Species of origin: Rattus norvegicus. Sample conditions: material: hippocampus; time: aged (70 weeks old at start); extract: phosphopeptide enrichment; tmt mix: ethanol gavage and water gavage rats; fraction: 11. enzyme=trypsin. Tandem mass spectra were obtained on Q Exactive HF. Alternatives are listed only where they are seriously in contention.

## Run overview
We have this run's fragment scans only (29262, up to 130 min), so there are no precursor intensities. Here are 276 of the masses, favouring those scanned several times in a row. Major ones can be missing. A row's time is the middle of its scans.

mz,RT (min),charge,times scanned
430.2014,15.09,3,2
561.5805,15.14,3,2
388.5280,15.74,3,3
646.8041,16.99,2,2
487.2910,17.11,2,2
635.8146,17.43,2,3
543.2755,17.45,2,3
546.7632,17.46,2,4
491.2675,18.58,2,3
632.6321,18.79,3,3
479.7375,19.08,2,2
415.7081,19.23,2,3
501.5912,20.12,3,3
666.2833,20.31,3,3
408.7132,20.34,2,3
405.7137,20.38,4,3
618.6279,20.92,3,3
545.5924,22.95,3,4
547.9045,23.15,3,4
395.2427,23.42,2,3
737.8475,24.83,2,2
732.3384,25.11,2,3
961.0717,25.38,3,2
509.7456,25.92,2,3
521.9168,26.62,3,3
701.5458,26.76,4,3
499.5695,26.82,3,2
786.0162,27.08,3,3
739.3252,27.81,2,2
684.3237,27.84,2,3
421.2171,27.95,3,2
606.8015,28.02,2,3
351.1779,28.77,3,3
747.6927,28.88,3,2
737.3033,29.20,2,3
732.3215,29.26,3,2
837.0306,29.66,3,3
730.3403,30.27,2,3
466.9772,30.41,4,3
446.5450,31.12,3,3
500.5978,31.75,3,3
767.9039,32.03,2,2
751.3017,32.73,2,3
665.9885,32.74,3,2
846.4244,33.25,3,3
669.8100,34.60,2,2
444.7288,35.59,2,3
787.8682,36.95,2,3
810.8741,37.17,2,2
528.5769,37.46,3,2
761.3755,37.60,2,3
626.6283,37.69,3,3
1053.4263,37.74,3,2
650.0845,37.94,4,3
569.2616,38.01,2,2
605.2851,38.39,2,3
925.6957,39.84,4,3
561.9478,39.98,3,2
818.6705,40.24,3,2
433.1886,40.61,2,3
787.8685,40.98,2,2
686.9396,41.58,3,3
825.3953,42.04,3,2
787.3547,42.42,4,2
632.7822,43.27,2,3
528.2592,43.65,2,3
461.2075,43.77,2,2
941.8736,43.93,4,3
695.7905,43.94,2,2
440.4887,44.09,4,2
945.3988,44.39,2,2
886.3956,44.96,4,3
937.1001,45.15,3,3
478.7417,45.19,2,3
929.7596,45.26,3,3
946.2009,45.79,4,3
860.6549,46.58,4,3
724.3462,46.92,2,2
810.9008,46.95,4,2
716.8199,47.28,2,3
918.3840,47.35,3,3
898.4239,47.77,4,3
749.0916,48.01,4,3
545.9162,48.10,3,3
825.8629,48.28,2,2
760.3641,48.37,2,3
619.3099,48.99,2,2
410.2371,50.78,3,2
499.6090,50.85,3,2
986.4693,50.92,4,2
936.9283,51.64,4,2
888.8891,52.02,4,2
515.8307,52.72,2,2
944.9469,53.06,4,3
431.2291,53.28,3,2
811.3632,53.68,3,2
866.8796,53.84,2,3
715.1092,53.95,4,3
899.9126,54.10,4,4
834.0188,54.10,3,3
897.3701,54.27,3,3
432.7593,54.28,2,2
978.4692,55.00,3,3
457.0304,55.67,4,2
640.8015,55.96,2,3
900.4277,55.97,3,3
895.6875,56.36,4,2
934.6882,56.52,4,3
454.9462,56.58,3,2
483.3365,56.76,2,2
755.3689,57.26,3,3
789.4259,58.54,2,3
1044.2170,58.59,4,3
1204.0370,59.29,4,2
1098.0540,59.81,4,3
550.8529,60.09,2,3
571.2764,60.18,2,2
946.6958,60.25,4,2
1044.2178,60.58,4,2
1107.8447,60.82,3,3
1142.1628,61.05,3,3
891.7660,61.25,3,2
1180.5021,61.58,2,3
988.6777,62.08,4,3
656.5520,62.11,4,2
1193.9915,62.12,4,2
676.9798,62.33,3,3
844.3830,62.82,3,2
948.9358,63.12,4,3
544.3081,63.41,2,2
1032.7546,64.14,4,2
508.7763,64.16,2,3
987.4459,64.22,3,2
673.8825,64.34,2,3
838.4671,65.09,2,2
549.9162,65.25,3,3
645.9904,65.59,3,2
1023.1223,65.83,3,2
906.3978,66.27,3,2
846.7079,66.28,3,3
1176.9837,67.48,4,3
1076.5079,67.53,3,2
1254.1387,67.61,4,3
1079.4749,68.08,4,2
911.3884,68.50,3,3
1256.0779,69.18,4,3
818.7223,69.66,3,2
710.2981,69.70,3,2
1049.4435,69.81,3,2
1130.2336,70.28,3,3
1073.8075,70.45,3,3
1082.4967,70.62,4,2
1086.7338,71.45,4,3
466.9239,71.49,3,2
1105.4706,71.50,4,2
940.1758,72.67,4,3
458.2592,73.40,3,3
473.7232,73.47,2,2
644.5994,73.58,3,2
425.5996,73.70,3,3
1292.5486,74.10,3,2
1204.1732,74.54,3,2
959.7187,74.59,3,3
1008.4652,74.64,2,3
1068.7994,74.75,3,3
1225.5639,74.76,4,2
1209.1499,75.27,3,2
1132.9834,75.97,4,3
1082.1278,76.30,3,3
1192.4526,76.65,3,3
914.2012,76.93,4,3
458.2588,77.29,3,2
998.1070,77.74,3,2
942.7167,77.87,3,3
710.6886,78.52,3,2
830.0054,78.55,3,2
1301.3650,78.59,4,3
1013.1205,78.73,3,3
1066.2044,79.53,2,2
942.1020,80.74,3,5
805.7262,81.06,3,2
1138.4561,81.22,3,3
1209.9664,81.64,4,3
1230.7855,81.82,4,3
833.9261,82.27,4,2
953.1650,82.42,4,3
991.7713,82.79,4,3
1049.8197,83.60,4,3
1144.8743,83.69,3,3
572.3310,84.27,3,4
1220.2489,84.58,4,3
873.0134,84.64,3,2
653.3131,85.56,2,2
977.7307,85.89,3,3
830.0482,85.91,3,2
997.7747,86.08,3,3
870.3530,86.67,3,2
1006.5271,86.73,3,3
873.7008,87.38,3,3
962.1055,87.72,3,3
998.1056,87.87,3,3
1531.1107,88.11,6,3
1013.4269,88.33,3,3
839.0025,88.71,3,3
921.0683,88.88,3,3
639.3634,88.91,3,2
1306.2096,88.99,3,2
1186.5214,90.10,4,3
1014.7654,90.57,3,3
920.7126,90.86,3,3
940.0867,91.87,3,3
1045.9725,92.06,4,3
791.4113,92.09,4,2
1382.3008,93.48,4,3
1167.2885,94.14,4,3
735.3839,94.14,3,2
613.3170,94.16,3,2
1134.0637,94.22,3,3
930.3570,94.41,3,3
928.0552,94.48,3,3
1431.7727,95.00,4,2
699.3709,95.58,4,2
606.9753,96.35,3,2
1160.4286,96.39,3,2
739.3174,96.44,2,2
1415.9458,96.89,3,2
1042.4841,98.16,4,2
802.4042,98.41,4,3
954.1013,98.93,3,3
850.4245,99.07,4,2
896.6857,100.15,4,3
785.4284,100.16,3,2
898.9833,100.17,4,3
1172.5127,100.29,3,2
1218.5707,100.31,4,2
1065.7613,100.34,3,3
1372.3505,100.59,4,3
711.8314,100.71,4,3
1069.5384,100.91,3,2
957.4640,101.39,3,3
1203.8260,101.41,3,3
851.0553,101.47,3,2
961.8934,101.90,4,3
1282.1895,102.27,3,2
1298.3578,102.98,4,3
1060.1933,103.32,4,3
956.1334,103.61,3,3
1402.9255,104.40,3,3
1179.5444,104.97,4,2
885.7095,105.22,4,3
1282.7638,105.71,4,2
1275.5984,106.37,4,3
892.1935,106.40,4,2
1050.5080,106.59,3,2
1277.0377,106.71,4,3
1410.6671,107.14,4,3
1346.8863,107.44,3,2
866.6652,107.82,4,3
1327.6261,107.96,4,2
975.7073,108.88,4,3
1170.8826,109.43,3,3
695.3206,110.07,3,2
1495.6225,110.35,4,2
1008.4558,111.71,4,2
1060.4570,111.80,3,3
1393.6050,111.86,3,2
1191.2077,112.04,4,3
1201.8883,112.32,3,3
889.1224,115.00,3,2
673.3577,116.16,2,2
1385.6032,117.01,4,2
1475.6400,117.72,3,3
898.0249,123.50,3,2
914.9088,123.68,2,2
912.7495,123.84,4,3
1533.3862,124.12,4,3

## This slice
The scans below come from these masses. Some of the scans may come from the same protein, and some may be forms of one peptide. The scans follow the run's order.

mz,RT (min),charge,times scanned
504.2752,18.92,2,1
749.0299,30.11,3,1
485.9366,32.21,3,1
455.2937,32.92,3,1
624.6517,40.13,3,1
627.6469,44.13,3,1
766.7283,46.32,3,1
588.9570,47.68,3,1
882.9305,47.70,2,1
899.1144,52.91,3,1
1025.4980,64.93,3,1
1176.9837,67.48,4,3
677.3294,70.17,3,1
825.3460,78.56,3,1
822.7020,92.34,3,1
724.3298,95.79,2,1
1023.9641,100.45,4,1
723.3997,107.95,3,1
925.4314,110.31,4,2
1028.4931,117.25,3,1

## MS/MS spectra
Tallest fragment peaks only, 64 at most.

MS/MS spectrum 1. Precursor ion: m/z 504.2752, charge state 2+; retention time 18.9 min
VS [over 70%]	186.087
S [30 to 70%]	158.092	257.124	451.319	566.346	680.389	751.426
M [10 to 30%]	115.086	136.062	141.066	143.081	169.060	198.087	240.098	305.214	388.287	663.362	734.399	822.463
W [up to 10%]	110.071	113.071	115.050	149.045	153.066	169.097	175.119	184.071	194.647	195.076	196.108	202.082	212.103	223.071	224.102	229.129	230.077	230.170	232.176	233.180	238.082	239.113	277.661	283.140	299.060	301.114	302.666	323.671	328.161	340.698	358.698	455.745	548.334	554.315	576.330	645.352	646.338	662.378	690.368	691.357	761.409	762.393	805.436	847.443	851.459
First choice: NAAANDK[+304.2071]
ID confidence: 0.99
Peaks accounted for: 115.086 is internal AA-CO, 143.081 is internal AA, 158.092 is a2, 169.060 is b2-NH3, 186.087 is b2, 202.082 is internal ND-CO, 229.129 is a3, 230.077 is internal ND, 239.113 is b3-H2O, 240.098 is b3-NH3, 257.124 is b3, 301.114 is internal AND, 305.214 is intact tag, 328.161 is b4, 451.319 is y1, 548.334 is y2-H2O, 566.346 is y2, 662.378 is y3-H2O, 663.362 is y3-NH3, 680.389 is y3, 734.399 is y4-NH3, 751.426 is y4, 805.436 is y5-NH3, 822.463 is y5

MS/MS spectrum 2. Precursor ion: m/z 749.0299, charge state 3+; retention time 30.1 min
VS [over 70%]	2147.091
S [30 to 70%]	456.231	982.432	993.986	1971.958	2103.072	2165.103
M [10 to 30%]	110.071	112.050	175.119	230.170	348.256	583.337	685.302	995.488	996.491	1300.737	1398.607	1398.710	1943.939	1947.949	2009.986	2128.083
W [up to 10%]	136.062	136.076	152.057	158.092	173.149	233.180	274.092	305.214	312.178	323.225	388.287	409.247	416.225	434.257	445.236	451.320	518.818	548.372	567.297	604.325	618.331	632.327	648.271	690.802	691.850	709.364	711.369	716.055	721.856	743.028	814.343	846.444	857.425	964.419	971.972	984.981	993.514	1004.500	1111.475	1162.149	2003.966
First choice: [+304.2071]-ETS[+79.9663]K[+304.2071]EPAEGGDGSHR
ID confidence: 0.65
Runners-up: [+304.2071]-ET[+79.9663]SK[+304.2071]EPAEGGDGSHR 0.30
Fragments explained for the first candidate: 110.071 is Imm-H, 158.092 is y1-NH3, 175.119 is y1, 305.214 is intact tag, 312.178 is y2, 434.257 is b1, 456.231 is y4, 518.818 is b4-H3PO4 2+, 583.337 is b5-H3PO4 2+, 604.325 is b3-H3PO4, 632.327 is b5 2+, 685.302 is y7, 743.028 is prec-H2O 3+, 814.343 is y8, 846.444 is b11-H3PO4 2+, 857.425 is y14-H3PO4 2+, 964.419 is y10-H2O, 982.432 is y10, 1111.475 is y11

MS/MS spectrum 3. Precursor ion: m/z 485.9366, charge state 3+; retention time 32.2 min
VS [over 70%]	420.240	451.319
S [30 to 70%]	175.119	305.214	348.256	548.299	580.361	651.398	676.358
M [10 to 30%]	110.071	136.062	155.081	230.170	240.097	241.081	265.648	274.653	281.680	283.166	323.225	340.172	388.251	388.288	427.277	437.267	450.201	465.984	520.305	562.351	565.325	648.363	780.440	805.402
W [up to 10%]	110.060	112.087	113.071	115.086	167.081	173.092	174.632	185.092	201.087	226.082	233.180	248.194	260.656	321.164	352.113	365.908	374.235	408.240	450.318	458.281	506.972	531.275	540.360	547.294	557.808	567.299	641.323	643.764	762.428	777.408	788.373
First choice: [+304.2071]-DQQEAEK[+304.2071]
ID confidence: 0.99
Peaks accounted for: 173.092 is internal EA-CO, 201.087 is internal EA, 281.680 is y2-H2O 2+, 305.214 is intact tag, 420.240 is b1, 451.319 is y1, 520.305 is a2, 531.275 is b2-NH3, 548.299 is b2, 562.351 is y2-H2O, 580.361 is y2, 648.363 is a3, 651.398 is y3, 676.358 is b3, 762.428 is y4-H2O, 777.408 is a4, 780.440 is y4, 788.373 is b4-NH3, 805.402 is b4

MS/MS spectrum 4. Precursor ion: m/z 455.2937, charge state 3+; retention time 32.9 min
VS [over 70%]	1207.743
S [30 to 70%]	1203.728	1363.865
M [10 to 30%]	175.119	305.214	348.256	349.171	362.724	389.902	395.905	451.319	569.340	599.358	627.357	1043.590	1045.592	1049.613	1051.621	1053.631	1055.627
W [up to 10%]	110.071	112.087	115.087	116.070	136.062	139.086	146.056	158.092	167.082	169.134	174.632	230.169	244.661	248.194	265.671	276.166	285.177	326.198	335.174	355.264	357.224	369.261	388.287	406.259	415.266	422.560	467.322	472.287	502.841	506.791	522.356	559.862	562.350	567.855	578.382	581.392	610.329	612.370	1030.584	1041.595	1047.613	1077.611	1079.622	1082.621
First choice: [+304.2071]-K[+304.2071]PVANAR
ID confidence: 0.90
Peaks accounted for: 112.087 is Imm-R-NH3, 158.092 is y1-NH3, 175.119 is y1, 305.214 is intact tag, 369.261 is b1 2+, 467.322 is b3 2+, 502.841 is b4 2+, 559.862 is b5 2+, 610.329 is y6-NH3, 627.357 is y6, 1363.865 is prec

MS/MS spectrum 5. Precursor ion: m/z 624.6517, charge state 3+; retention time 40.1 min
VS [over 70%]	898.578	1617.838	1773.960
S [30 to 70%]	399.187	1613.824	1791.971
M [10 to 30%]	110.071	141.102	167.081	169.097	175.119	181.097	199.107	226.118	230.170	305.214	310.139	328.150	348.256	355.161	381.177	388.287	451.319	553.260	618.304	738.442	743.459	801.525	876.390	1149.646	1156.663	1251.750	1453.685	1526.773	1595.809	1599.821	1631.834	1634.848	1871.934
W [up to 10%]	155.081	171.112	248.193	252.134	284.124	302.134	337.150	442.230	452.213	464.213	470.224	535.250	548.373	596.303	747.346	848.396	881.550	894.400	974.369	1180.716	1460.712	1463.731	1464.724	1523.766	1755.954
First choice: [+304.2071]-S[+79.9663]EDEEPPPK[+304.2071]R
ID confidence: 0.99
Peaks accounted for: 175.119 is y1, 305.214 is intact tag, 618.304 is b3-H3PO4, 747.346 is b4-H3PO4, 801.525 is y4, 876.390 is b5-H3PO4, 881.550 is y5-NH3, 898.578 is y5, 974.369 is b5, 1156.663 is y7, 1871.934 is prec

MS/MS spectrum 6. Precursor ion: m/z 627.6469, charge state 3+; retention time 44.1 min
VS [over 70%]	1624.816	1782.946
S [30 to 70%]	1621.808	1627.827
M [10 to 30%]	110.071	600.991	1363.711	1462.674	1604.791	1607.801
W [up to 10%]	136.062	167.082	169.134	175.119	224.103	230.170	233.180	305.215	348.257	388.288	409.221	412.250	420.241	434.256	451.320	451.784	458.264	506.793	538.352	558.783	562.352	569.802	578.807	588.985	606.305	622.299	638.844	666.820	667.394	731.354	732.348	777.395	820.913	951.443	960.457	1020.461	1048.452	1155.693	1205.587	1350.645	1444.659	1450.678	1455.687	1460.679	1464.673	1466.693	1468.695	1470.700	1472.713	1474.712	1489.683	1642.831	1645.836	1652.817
First choice: [+304.2071]-DGEGS[+79.9663]LDRESK[+304.2071]
ID confidence: 0.90
Peaks accounted for: 305.215 is intact tag, 412.250 is y4 2+, 420.241 is b1, 451.320 is y1, 538.352 is y2, 558.783 is b8-H3PO4 2+, 606.305 is b3, 666.820 is b10-H3PO4 2+, 667.394 is y3, 731.354 is y10 2+, 732.348 is b5-H3PO4, 960.457 is b7-H3PO4, 1363.711 is y10-H3PO4, 1444.659 is y10-NH3

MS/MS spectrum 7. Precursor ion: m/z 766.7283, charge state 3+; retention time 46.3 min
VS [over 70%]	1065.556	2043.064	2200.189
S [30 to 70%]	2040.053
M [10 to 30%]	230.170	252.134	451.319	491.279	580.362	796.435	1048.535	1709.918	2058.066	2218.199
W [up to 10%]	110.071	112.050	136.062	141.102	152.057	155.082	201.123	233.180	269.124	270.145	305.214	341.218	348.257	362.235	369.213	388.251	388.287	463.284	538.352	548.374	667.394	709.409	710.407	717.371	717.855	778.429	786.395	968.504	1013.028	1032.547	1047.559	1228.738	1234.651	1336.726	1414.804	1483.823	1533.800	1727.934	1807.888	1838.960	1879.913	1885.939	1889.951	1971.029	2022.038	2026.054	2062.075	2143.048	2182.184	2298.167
First choice: [+304.2071]-GEPES[+79.9663]GEK[+304.2071]EESK[+304.2071]
ID confidence: 0.99
Peaks accounted for: 305.214 is intact tag, 362.235 is b1, 451.319 is y1, 463.284 is a2, 491.279 is b2, 538.352 is y2, 667.394 is y3, 717.371 is b4, 778.429 is y4-H2O, 786.395 is b5-H3PO4, 796.435 is y4, 1228.738 is y5, 1414.804 is y7, 1483.823 is y8-H3PO4, 1533.800 is b9-H3PO4, 1709.918 is y10-H3PO4, 1807.888 is y10, 1838.960 is y11-H3PO4, 2298.167 is prec

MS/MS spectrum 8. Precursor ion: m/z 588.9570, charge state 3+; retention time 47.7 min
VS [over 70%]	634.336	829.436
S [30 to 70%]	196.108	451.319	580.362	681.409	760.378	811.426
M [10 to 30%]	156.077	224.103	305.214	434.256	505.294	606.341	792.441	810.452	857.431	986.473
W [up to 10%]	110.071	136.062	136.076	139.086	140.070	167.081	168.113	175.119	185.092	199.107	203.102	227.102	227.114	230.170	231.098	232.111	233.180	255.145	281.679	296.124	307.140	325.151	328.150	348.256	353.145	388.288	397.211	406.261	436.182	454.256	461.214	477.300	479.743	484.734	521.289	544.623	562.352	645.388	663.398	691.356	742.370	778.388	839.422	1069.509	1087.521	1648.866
First choice: [+304.2071]-EAEGS[+79.9663]PETEK[+304.2071]
ID confidence: 0.99
Peaks accounted for: 199.107 is internal PE-CO, 203.102 is internal ET-CO, 227.102 is internal PE, 231.098 is internal ET, 281.679 is y2-H2O 2+, 305.214 is intact tag, 328.150 is internal PET, 406.261 is a1, 434.256 is b1, 451.319 is y1, 454.256 is y5 2+, 477.300 is a2, 505.294 is b2, 562.352 is y2-H2O, 580.362 is y2, 606.341 is a3, 634.336 is b3, 663.398 is y3-H2O, 681.409 is y3, 691.356 is b4, 760.378 is b5-H3PO4, 792.441 is y4-H2O, 810.452 is y4, 857.431 is b6-H3PO4, 986.473 is b7-H3PO4, 1087.521 is b8-H3PO4

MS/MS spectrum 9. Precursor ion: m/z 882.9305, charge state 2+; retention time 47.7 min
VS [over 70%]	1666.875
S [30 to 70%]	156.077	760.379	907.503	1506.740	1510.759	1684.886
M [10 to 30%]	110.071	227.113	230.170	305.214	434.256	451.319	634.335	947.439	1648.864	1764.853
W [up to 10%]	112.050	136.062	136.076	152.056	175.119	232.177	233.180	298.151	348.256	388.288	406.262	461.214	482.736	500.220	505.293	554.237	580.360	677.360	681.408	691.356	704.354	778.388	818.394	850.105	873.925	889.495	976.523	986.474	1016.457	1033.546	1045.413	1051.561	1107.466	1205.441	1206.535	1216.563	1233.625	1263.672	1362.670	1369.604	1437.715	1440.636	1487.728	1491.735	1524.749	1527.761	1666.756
Same neutral mass as scan 8, in a different charge state and at about the same time. Shared peaks include scan 8's b1, b2, b3, b4, y1, y2 and y3.
First choice: [+304.2071]-EAEGS[+79.9663]PETEK[+304.2071]
ID confidence: 0.99
Peaks accounted for: 305.214 is intact tag, 406.262 is a1, 434.256 is b1, 451.319 is y1, 505.293 is b2, 580.360 is y2, 634.335 is b3, 681.408 is y3, 691.356 is b4, 760.379 is b5-H3PO4, 873.925 is prec-H2O 2+, 889.495 is y5-H2O, 907.503 is y5, 976.523 is y6-H3PO4, 986.474 is b7-H3PO4, 1033.546 is y7-H3PO4, 1216.563 is b9-H3PO4, 1233.625 is y9-H3PO4, 1764.853 is prec

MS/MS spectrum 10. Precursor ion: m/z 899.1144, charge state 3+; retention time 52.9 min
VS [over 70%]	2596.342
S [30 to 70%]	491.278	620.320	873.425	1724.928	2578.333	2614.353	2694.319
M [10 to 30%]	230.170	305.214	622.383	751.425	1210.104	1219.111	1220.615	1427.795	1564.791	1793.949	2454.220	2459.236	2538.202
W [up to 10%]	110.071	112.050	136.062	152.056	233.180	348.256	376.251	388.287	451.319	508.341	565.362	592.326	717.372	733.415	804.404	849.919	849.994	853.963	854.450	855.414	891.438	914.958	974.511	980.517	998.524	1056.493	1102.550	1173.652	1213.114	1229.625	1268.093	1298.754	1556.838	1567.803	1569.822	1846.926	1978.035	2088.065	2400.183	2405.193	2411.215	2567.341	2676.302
First choice: [+304.2071]-ADEPSS[+79.9663]PAEEK[+304.2071]DEGGGK[+304.2071]
ID confidence: 0.99
Peaks accounted for: 305.214 is intact tag, 348.256 is a1, 376.251 is b1, 451.319 is y1, 491.278 is b2, 508.341 is y2, 565.362 is y3, 592.326 is a3, 620.320 is b3, 622.383 is y4, 717.372 is b4, 733.415 is y5-H2O, 751.425 is y5, 804.404 is b5, 853.963 is y11-H2O 2+, 854.450 is y11-NH3 2+, 873.425 is b6-H3PO4, 974.511 is internal PAEEK[+304.2071]D, 1298.754 is y7, 1427.795 is y8, 1556.838 is y9, 1724.928 is y11, 1793.949 is y12-H3PO4, 1846.926 is b12-H3PO4, 1978.035 is y14-H3PO4

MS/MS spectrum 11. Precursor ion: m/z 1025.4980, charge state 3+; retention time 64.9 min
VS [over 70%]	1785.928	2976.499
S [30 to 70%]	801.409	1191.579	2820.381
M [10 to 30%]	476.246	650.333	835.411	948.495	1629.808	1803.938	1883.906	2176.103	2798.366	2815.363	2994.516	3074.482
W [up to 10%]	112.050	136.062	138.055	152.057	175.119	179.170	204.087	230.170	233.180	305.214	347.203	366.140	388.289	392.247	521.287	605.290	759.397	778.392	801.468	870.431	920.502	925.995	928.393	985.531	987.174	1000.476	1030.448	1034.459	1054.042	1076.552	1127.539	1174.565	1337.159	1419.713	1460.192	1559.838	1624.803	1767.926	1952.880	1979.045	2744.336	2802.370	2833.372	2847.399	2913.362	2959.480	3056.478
First choice: [+304.2071]-SEEQGLQDPEK[+304.2071]QES[+79.9663]PVEEATR
ID confidence: 0.99
Peaks accounted for: 175.119 is y1, 305.214 is intact tag, 347.203 is y3, 392.247 is b1, 476.246 is y4, 521.287 is b2, 605.290 is y5, 650.333 is b3, 778.392 is b4, 801.409 is y7, 835.411 is b5, 870.431 is y8-H3PO4, 920.502 is a6, 948.495 is b6, 1054.042 is b13 2+, 1076.552 is b7, 1127.539 is y10-H3PO4, 1174.565 is b8-NH3, 1191.579 is b8, 1559.838 is y11-H3PO4, 1785.928 is y13-H3PO4, 1883.906 is y13, 2176.103 is b14-H3PO4, 2802.370 is b20-H3PO4, 3074.482 is prec

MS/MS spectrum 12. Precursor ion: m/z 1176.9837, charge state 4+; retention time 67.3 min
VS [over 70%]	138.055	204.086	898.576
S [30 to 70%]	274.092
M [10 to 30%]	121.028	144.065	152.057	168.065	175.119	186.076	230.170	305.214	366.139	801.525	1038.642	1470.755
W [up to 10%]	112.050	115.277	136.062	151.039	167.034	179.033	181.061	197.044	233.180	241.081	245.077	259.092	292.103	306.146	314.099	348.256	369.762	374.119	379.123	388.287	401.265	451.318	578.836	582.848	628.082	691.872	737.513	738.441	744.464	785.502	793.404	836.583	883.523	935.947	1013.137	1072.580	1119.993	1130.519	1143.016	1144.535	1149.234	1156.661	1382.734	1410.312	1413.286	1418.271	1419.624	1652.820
First choice: [+304.2071]-K[+304.2071]VSDGS[+79.9663]EDEDEEEDEEES[+79.9663]S[+79.9663]EDSEDEEPPPK[+304.2071]R
ID confidence: 0.30
Runners-up: [+304.2071]-K[+304.2071]VSDGS[+79.9663]EDEDEEEDEEESS[+79.9663]EDS[+79.9663]EDEEPPPK[+304.2071]R 0.30; [+304.2071]-K[+304.2071]VSDGS[+79.9663]EDEDEEEDEEES[+79.9663]SEDS[+79.9663]EDEEPPPK[+304.2071]R 0.25; none of these 0.15
Fragments explained for the first candidate: 175.119 is y1, 305.214 is intact tag, 374.119 is internal EDE, 401.265 is y4 2+, 578.836 is y7 2+, 582.848 is b6-H3PO4 2+, 737.513 is b1, 801.525 is y4, 836.583 is b2, 898.576 is y5, 1038.642 is b4, 1156.661 is y7, 1652.820 is b10-H3PO4

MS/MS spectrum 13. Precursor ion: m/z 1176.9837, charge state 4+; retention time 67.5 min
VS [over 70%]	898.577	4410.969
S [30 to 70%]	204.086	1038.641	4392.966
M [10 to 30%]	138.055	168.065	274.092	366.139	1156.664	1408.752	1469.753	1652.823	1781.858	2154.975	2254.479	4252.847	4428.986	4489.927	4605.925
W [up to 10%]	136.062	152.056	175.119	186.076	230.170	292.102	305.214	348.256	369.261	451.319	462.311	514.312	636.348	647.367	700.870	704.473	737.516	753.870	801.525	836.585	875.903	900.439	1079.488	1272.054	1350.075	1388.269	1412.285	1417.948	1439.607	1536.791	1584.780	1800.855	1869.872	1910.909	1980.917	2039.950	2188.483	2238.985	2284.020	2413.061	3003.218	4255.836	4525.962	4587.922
Against scan 5, the neutral mass is about 2832.97 Da heavier. Shared peaks include scan 5's y1, y4, y5 and y7.
First choice: [+304.2071]-K[+304.2071]VSDGS[+79.9663]EDEDEEEDEEES[+79.9663]SEDS[+79.9663]EDEEPPPK[+304.2071]R
ID confidence: 0.95
Peaks accounted for: 175.119 is y1, 305.214 is intact tag, 369.261 is b1 2+, 462.311 is b3 2+, 514.312 is y6 2+, 636.348 is y8 2+, 647.367 is b7-H3PO4 2+, 700.870 is y9 2+, 704.473 is y3, 737.516 is b1, 753.870 is b8 2+, 801.525 is y4, 836.585 is b2, 875.903 is b10 2+, 898.577 is y5, 1038.641 is b4, 1156.664 is y7, 1408.752 is b8-H3PO4, 1469.753 is y10-H3PO4, 1584.780 is y11-H3PO4, 1652.823 is b10-H3PO4, 1781.858 is b11-H3PO4, 1800.855 is y13-H3PO4, 1910.909 is b12-H3PO4, 2039.950 is b13-H3PO4, 2154.975 is b14-H3PO4, 2284.020 is b15-H3PO4, 2413.061 is b16-H3PO4

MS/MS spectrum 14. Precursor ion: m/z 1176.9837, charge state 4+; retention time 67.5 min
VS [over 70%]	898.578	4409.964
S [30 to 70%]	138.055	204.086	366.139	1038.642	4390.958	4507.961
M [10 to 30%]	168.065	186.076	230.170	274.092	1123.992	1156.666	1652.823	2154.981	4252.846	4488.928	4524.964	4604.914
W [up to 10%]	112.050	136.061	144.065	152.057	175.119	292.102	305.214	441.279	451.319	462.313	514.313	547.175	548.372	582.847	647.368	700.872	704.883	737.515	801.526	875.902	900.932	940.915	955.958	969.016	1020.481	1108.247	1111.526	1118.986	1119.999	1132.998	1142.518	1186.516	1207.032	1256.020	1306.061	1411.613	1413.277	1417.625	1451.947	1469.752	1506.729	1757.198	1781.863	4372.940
The same precursor as scan 13 and at about the same time. Shared peaks include that scan's b4, b10 2+, y1, y4, y5, y6 2+, y7 and y9 2+.
First choice: [+304.2071]-K[+304.2071]VSDGS[+79.9663]EDEDEEEDEEES[+79.9663]SEDS[+79.9663]EDEEPPPK[+304.2071]R
ID confidence: 0.55
Runners-up: [+304.2071]-K[+304.2071]VSDGS[+79.9663]EDEDEEEDEEESS[+79.9663]EDS[+79.9663]EDEEPPPK[+304.2071]R 0.35
Fragments explained for the first candidate: 175.119 is y1, 305.214 is intact tag, 441.279 is y5-NH3 2+, 462.313 is b3 2+, 514.313 is y6 2+, 582.847 is b6-H3PO4 2+, 647.368 is b7-H3PO4 2+, 700.872 is y9 2+, 704.883 is b8-H3PO4 2+, 737.515 is b1, 801.526 is y4, 875.902 is b10 2+, 898.578 is y5, 900.932 is y13-H3PO4 2+, 940.915 is y13-H2O 2+, 955.958 is b12-H3PO4 2+, 1020.481 is b13-H3PO4 2+, 1038.642 is b4, 1142.518 is b15-H3PO4 2+, 1156.666 is y7, 1207.032 is b16-H3PO4 2+, 1256.020 is b16 2+, 1469.752 is y10-H3PO4, 1506.729 is b8, 1652.823 is b10-H3PO4, 1781.863 is b11-H3PO4, 2154.981 is b14-H3PO4

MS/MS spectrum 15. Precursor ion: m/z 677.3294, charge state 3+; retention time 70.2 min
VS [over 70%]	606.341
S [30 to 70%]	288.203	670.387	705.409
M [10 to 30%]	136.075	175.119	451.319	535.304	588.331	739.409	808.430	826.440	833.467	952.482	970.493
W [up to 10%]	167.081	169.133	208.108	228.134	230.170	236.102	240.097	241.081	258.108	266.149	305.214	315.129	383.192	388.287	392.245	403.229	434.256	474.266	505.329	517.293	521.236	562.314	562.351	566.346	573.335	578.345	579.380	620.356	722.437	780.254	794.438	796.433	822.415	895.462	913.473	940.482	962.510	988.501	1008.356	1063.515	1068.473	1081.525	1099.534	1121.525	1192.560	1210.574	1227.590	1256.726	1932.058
First choice: [+304.2071]-ETAVQEGSSS[+79.9663]PVADIR
ID confidence: 0.95
Peaks accounted for: 175.119 is y1, 228.134 is internal VQ, 240.097 is internal QE-H2O, 258.108 is internal QE, 288.203 is y2, 305.214 is intact tag, 315.129 is internal QEG, 383.192 is internal PVAD, 403.229 is y3, 434.256 is b1, 474.266 is y4, 517.293 is b2-H2O, 535.304 is b2, 573.335 is y5, 578.345 is a3, 588.331 is b3-H2O, 606.341 is b3, 670.387 is y6, 705.409 is b4, 739.409 is y7-H3PO4, 826.440 is y8-H3PO4, 833.467 is b5, 913.473 is y9-H3PO4, 962.510 is b6, 970.493 is y10-H3PO4, 1068.473 is y10, 1099.534 is y11-H3PO4, 1227.590 is y12-H3PO4

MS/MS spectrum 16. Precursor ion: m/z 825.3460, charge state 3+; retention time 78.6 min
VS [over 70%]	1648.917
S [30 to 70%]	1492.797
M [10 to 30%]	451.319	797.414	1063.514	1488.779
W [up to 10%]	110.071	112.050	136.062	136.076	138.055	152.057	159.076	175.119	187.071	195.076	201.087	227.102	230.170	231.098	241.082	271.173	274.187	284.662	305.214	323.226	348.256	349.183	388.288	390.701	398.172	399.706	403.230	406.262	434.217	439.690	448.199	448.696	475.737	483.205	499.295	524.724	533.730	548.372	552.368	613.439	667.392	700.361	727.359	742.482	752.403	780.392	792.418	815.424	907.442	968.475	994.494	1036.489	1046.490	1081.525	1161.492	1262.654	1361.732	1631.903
First choice: [+304.2071]-GHS[+79.9663]ETS[+79.9663]TLSSQPS[+79.9663]IDEVR
ID confidence: 0.65
Runners-up: [+304.2071]-GHS[+79.9663]ETS[+79.9663]TLSS[+79.9663]QPSIDEVR 0.10; [+304.2071]-GHS[+79.9663]ET[+79.9663]STLSSQPS[+79.9663]IDEVR 0.05; [+304.2071]-GHS[+79.9663]ETS[+79.9663]TLS[+79.9663]SQPSIDEVR 0.05
Fragments explained for the first candidate: 110.071 is Imm-H, 175.119 is y1, 274.187 is y2, 284.662 is b3-H3PO4 2+, 305.214 is intact tag, 349.183 is b4-H3PO4 2+, 398.172 is b4 2+, 399.706 is b5-H3PO4 2+, 403.230 is y3, 439.690 is b5-H2O 2+, 448.199 is y7 2+, 448.696 is b5 2+, 483.205 is b6-H3PO4 2+, 499.295 is b2, 533.730 is b7-H3PO4 2+, 700.361 is y6-H3PO4, 797.414 is y7-H3PO4

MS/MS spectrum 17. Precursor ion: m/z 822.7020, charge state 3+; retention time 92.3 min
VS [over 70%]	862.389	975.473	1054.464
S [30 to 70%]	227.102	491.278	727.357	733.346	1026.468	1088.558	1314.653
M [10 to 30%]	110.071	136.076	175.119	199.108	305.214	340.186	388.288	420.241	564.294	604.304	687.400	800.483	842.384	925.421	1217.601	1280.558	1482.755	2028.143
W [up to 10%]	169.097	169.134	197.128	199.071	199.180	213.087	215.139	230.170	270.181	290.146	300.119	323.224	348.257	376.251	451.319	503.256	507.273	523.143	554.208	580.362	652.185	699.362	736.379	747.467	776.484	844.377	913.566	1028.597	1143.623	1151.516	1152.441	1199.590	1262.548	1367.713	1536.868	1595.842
First choice: [+304.2071]-N[+0.9840]S[+79.9663]GYDTEPEIIEETNVDR
ID confidence: 0.90
Peaks accounted for: 136.076 is Imm-Y, 175.119 is y1, 199.108 is internal EP-CO, 227.102 is internal EP, 290.146 is y2, 305.214 is intact tag, 340.186 is internal PEI, 420.241 is b1, 503.256 is y4, 604.304 is y5, 733.346 is y6, 844.377 is y7-H2O, 862.389 is y7, 925.421 is b6-H3PO4, 975.473 is y8, 1054.464 is b7-H3PO4, 1088.558 is y9, 1151.516 is b8-H3PO4, 1152.441 is b7, 1199.590 is y10-H2O, 1217.601 is y10, 1280.558 is b9-H3PO4, 1314.653 is y11

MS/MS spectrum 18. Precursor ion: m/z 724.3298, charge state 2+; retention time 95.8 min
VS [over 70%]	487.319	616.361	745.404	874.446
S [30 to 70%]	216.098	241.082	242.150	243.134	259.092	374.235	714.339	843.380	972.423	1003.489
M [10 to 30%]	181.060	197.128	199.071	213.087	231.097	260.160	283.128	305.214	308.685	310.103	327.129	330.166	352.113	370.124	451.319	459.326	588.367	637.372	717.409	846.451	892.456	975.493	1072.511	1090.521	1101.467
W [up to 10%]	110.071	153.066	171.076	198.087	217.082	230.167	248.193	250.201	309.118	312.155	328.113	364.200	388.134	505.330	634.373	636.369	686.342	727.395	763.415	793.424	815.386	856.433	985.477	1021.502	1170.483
First choice: [+304.2071]-S[+79.9663]LEEEESQL
ID confidence: 0.99
Peaks accounted for: 198.087 is internal SQ-H2O, 199.071 is internal ES-H2O, 216.098 is internal SQ, 217.082 is internal ES, 231.097 is internal EE-CO, 241.082 is internal EE-H2O, 242.150 is y2-H2O, 243.134 is y2-NH3, 259.092 is internal EE, 260.160 is y2, 305.214 is intact tag, 330.166 is y3-NH3, 370.124 is internal EEE-H2O, 388.134 is internal EEE, 487.319 is b2-H3PO4, 616.361 is b3-H3PO4, 686.342 is a3, 714.339 is b3, 745.404 is b4-H3PO4, 815.386 is a4, 843.380 is b4, 874.446 is b5-H3PO4, 972.423 is b5, 1003.489 is b6-H3PO4, 1090.521 is b7-H3PO4, 1101.467 is b6, 1170.483 is b7-H2O

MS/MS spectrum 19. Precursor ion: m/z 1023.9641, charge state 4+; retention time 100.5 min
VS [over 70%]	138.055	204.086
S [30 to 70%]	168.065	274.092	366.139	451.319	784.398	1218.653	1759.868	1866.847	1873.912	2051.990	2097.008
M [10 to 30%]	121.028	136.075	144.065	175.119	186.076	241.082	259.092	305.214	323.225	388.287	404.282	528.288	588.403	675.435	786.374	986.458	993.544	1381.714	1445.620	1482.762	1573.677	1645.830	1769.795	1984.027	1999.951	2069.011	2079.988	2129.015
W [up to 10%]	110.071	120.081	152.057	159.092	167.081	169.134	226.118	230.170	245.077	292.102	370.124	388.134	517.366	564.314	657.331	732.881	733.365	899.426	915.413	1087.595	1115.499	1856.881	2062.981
First choice: unknown

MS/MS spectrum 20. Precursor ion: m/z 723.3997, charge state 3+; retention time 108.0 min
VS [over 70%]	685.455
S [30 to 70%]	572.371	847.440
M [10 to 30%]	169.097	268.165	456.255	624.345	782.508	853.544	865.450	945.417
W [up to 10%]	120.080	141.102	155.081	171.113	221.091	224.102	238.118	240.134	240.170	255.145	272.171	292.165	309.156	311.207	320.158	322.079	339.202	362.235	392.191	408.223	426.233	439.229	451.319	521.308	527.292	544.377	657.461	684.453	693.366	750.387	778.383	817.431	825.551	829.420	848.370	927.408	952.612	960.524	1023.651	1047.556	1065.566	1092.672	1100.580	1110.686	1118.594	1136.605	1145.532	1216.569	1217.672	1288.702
First choice: [+304.2071]-GPIIPAVASLPGS[+79.9663]PAPSPR
ID confidence: 0.99
Peaks accounted for: 141.102 is internal PA-CO, 155.081 is internal PG, 169.097 is internal PA, 171.113 is internal AV, 255.145 is y2-NH3, 268.165 is internal PAV, 272.171 is y2, 322.079 is internal PGS[+79.9663], 339.202 is internal PAVA, 362.235 is b1, 426.233 is internal PAVAS, 439.229 is y4-NH3, 456.255 is y4, 527.292 is y5, 544.377 is a3, 572.371 is b3, 624.345 is y6, 657.461 is a4, 685.455 is b4, 693.366 is y7-H3PO4, 750.387 is y8-H3PO4, 782.508 is b5, 825.551 is a6, 847.440 is y9-H3PO4, 848.370 is y8, 853.544 is b6, 927.408 is y9-H2O, 945.417 is y9, 952.612 is b7, 960.524 is y10-H3PO4, 1023.651 is b8, 1047.556 is y11-H3PO4, 1092.672 is b9-H2O, 1110.686 is b9, 1118.594 is y12-H3PO4, 1145.532 is y11, 1216.569 is y12, 1217.672 is y13-H3PO4, 1288.702 is y14-H3PO4

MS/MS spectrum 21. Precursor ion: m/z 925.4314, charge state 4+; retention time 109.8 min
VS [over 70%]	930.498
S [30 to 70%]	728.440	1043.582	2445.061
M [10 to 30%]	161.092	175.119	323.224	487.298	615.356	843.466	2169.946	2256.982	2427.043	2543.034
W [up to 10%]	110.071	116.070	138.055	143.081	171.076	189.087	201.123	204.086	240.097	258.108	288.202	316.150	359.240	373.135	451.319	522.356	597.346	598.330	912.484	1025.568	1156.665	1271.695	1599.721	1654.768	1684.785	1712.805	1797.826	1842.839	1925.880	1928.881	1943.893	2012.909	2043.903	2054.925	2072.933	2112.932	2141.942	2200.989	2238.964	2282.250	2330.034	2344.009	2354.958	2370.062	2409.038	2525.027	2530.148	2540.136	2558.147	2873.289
First choice: [+304.2071]-TSSGS[+79.9663]DTDIYSFHSATEQEDLLSDIQQAIR
ID confidence: 0.20
Runners-up: [+304.2071]-TS[+79.9663]SGSDTDIYSFHSATEQEDLLSDIQQAIR 0.15; [+304.2071]-TSSGSDTDIYS[+79.9663]FHSATEQEDLLSDIQQAIR 0.15; [+304.2071]-TSS[+79.9663]GSDTDIYSFHSATEQEDLLSDIQQAIR 0.15; none of these 0.35
Fragments explained for the first candidate: 110.071 is Imm-H, 175.119 is y1, 201.123 is internal LS, 240.097 is internal EQ-H2O, 258.108 is internal EQ, 288.202 is y2, 316.150 is internal LSD, 359.240 is y3, 373.135 is internal QED, 487.298 is y4, 598.330 is y5-NH3, 615.356 is y5, 728.440 is y6, 843.466 is y7, 912.484 is y8-H2O, 930.498 is y8, 1025.568 is y9-H2O, 1043.582 is y9, 1156.665 is y10, 1271.695 is y11, 1684.785 is b13-H3PO4, 1842.839 is b15-H3PO4, 1943.893 is b16-H3PO4, 2072.933 is b17-H3PO4, 2200.989 is b18-H3PO4, 2330.034 is b19-H3PO4, 2445.061 is b20-H3PO4, 2525.027 is b20-H2O, 2543.034 is b20, 2558.147 is b21-H3PO4, 2873.289 is b24-H3PO4

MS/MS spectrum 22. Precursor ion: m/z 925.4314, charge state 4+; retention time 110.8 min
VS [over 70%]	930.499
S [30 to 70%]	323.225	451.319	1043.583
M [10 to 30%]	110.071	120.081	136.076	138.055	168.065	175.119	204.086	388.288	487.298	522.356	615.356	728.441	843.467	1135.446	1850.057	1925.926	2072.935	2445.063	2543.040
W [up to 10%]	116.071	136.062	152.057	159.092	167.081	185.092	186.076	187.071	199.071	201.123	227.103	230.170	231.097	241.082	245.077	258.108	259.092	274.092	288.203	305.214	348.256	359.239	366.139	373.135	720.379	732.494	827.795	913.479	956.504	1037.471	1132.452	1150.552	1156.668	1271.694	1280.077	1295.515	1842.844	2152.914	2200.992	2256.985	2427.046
First choice: [+304.2071]-T[+79.9663]SSGSDTDIYSFHSATEQEDLLSDIQQAIR
ID confidence: 0.30
Runners-up: [+304.2071]-TS[+79.9663]SGSDTDIYSFHSATEQEDLLSDIQQAIR 0.25; [+304.2071]-TSS[+79.9663]GSDTDIYSFHSATEQEDLLSDIQQAIR 0.15; [+304.2071]-TSSGS[+79.9663]DTDIYSFHSATEQEDLLSDIQQAIR 0.15
Fragments explained for the first candidate: 110.071 is Imm-H, 120.081 is Imm-F, 136.076 is Imm-Y, 175.119 is y1, 201.123 is internal LS, 231.097 is internal TE, 245.077 is internal ED, 258.108 is internal EQ, 288.203 is y2, 305.214 is intact tag, 359.239 is y3, 373.135 is internal QED, 487.298 is y4, 615.356 is y5, 728.441 is y6, 843.467 is y7, 913.479 is y8-NH3, 930.499 is y8, 1037.471 is b8-H3PO4, 1043.583 is y9, 1135.446 is b8, 1150.552 is b9-H3PO4, 1156.668 is y10, 1271.694 is y11, 1842.844 is b15-H3PO4, 2072.935 is b17-H3PO4, 2152.914 is b17-H2O, 2200.992 is b18-H3PO4, 2445.063 is b20-H3PO4, 2543.040 is b20

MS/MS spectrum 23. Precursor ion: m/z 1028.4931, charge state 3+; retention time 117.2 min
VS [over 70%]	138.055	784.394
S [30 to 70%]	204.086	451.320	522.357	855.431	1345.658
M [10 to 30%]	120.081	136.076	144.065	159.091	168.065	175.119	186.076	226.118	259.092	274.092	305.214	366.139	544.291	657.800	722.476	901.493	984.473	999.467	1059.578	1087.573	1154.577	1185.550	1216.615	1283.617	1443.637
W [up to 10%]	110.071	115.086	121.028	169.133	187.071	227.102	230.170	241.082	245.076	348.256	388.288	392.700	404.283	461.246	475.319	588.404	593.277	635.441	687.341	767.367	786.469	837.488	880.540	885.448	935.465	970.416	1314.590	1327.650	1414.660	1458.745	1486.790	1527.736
First choice: [+304.2071]-VALS[+79.9663]EDWEEILMEGLEAPPEAGSAR
ID confidence: 0.99
Peaks accounted for: 159.091 is Imm-W, 175.119 is y1, 187.071 is internal EG, 227.102 is internal PE, 241.082 is internal EE-H2O, 245.076 is internal ED, 259.092 is internal EE, 305.214 is intact tag, 392.700 is y8 2+, 404.283 is b1, 461.246 is y5, 475.319 is b2, 588.404 is b3, 687.341 is y7, 767.367 is y8-NH3, 784.394 is y8, 786.469 is b5-H3PO4, 855.431 is y9, 901.493 is b6-H3PO4, 984.473 is y10, 999.467 is b6, 1087.573 is b7-H3PO4, 1154.577 is y12, 1185.550 is b7, 1216.615 is b8-H3PO4, 1283.617 is y13, 1314.590 is b8, 1345.658 is b9-H3PO4, 1414.660 is y14, 1443.637 is b9, 1458.745 is b10-H3PO4, 1527.736 is y15

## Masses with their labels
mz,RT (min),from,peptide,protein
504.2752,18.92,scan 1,NAAANDK[+304.2071],Dync1h1
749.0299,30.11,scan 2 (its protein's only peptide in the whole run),[+304.2071]-ETS[+79.9663]K[+304.2071]EPAEGGDGSHR (site uncertain),Vat1l (rests on one peptide)
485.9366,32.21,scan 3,[+304.2071]-DQQEAEK[+304.2071],Dync1h1
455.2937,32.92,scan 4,[+304.2071]-K[+304.2071]PVANAR,Hp1bp3
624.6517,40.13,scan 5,[+304.2071]-S[+79.9663]EDEEPPPK[+304.2071]R,Hp1bp3
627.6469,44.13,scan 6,[+304.2071]-DGEGS[+79.9663]LDRESK[+304.2071],Palm3
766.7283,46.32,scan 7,[+304.2071]-GEPES[+79.9663]GEK[+304.2071]EESK[+304.2071],Hp1bp3
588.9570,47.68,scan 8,[+304.2071]-EAEGS[+79.9663]PETEK[+304.2071],Palm3
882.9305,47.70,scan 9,[+304.2071]-EAEGS[+79.9663]PETEK[+304.2071],Palm3
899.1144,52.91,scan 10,[+304.2071]-ADEPSS[+79.9663]PAEEK[+304.2071]DEGGGK[+304.2071],Gtf3c4
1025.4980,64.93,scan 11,[+304.2071]-SEEQGLQDPEK[+304.2071]QES[+79.9663]PVEEATR,Palm3
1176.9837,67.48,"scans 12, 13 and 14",[+304.2071]-K[+304.2071]VSDGS[+79.9663]EDEDEEEDEEES[+79.9663]SEDS[+79.9663]EDEEPPPK[+304.2071]R,Hp1bp3
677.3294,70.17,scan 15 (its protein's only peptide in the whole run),[+304.2071]-ETAVQEGSSS[+79.9663]PVADIR,Mdc1 (rests on one peptide)
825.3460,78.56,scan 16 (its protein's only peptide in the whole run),[+304.2071]-GHS[+79.9663]ETS[+79.9663]TLSSQPS[+79.9663]IDEVR (site uncertain),RIKEN cDNA D430041D05 gene like (A0A8I6GJS5) (rests on one peptide)
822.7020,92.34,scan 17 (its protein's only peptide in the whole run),[+304.2071]-N[+0.9840]S[+79.9663]GYDTEPEIIEETNVDR,RIKEN cDNA D430041D05 gene like (A0A8I6GJS5) (rests on one peptide)
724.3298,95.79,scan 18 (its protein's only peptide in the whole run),[+304.2071]-S[+79.9663]LEEEESQL,Tamalin (rests on one peptide)
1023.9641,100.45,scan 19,unassigned,-
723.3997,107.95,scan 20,[+304.2071]-GPIIPAVASLPGS[+79.9663]PAPSPR,Fmn2
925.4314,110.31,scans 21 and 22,[+304.2071]-T[+79.9663]SSGSDTDIYSFHSATEQEDLLSDIQQAIR (site uncertain),Fmn2
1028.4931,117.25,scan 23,[+304.2071]-VALS[+79.9663]EDWEEILMEGLEAPPEAGSAR,Palm3

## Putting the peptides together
- Scans 1 and 3: 2 peptides of Cytoplasmic dynein 1 heavy chain 1 (Dync1h1, P38650). These scans cover residues 3231-3237 and 3244-3250 of its 4644 residues.
- Scans 4, 5, 7, 12, 13 and 14: 4 peptides of Heterochromatin protein 1-binding protein 3 (Hp1bp3, Q6P747). These scans cover residues 98-109, 424-454 and 525-531 of its 553 residues.
- Scans 6, 8, 9, 11 and 23: 4 peptides of RCG51505, isoform CRA_a (Palm3, A6IYB5). These scans cover residues 357-381, 499-508, 520-530 and 633-653 of its 733 residues.
- Scans 16 and 17: 2 peptides of RIKEN cDNA D430041D05 gene like (G2, A0A8I6GJS5). These scans cover residues 1801-1818 and 1833-1850 of its 2148 residues.
- Scans 20 and 22: 2 peptides of Formin 2 (Fmn2, A0A8I6AUE2). These scans cover residues 173-202 and 372-390 of its 1592 residues. Scan 21 may belong here too.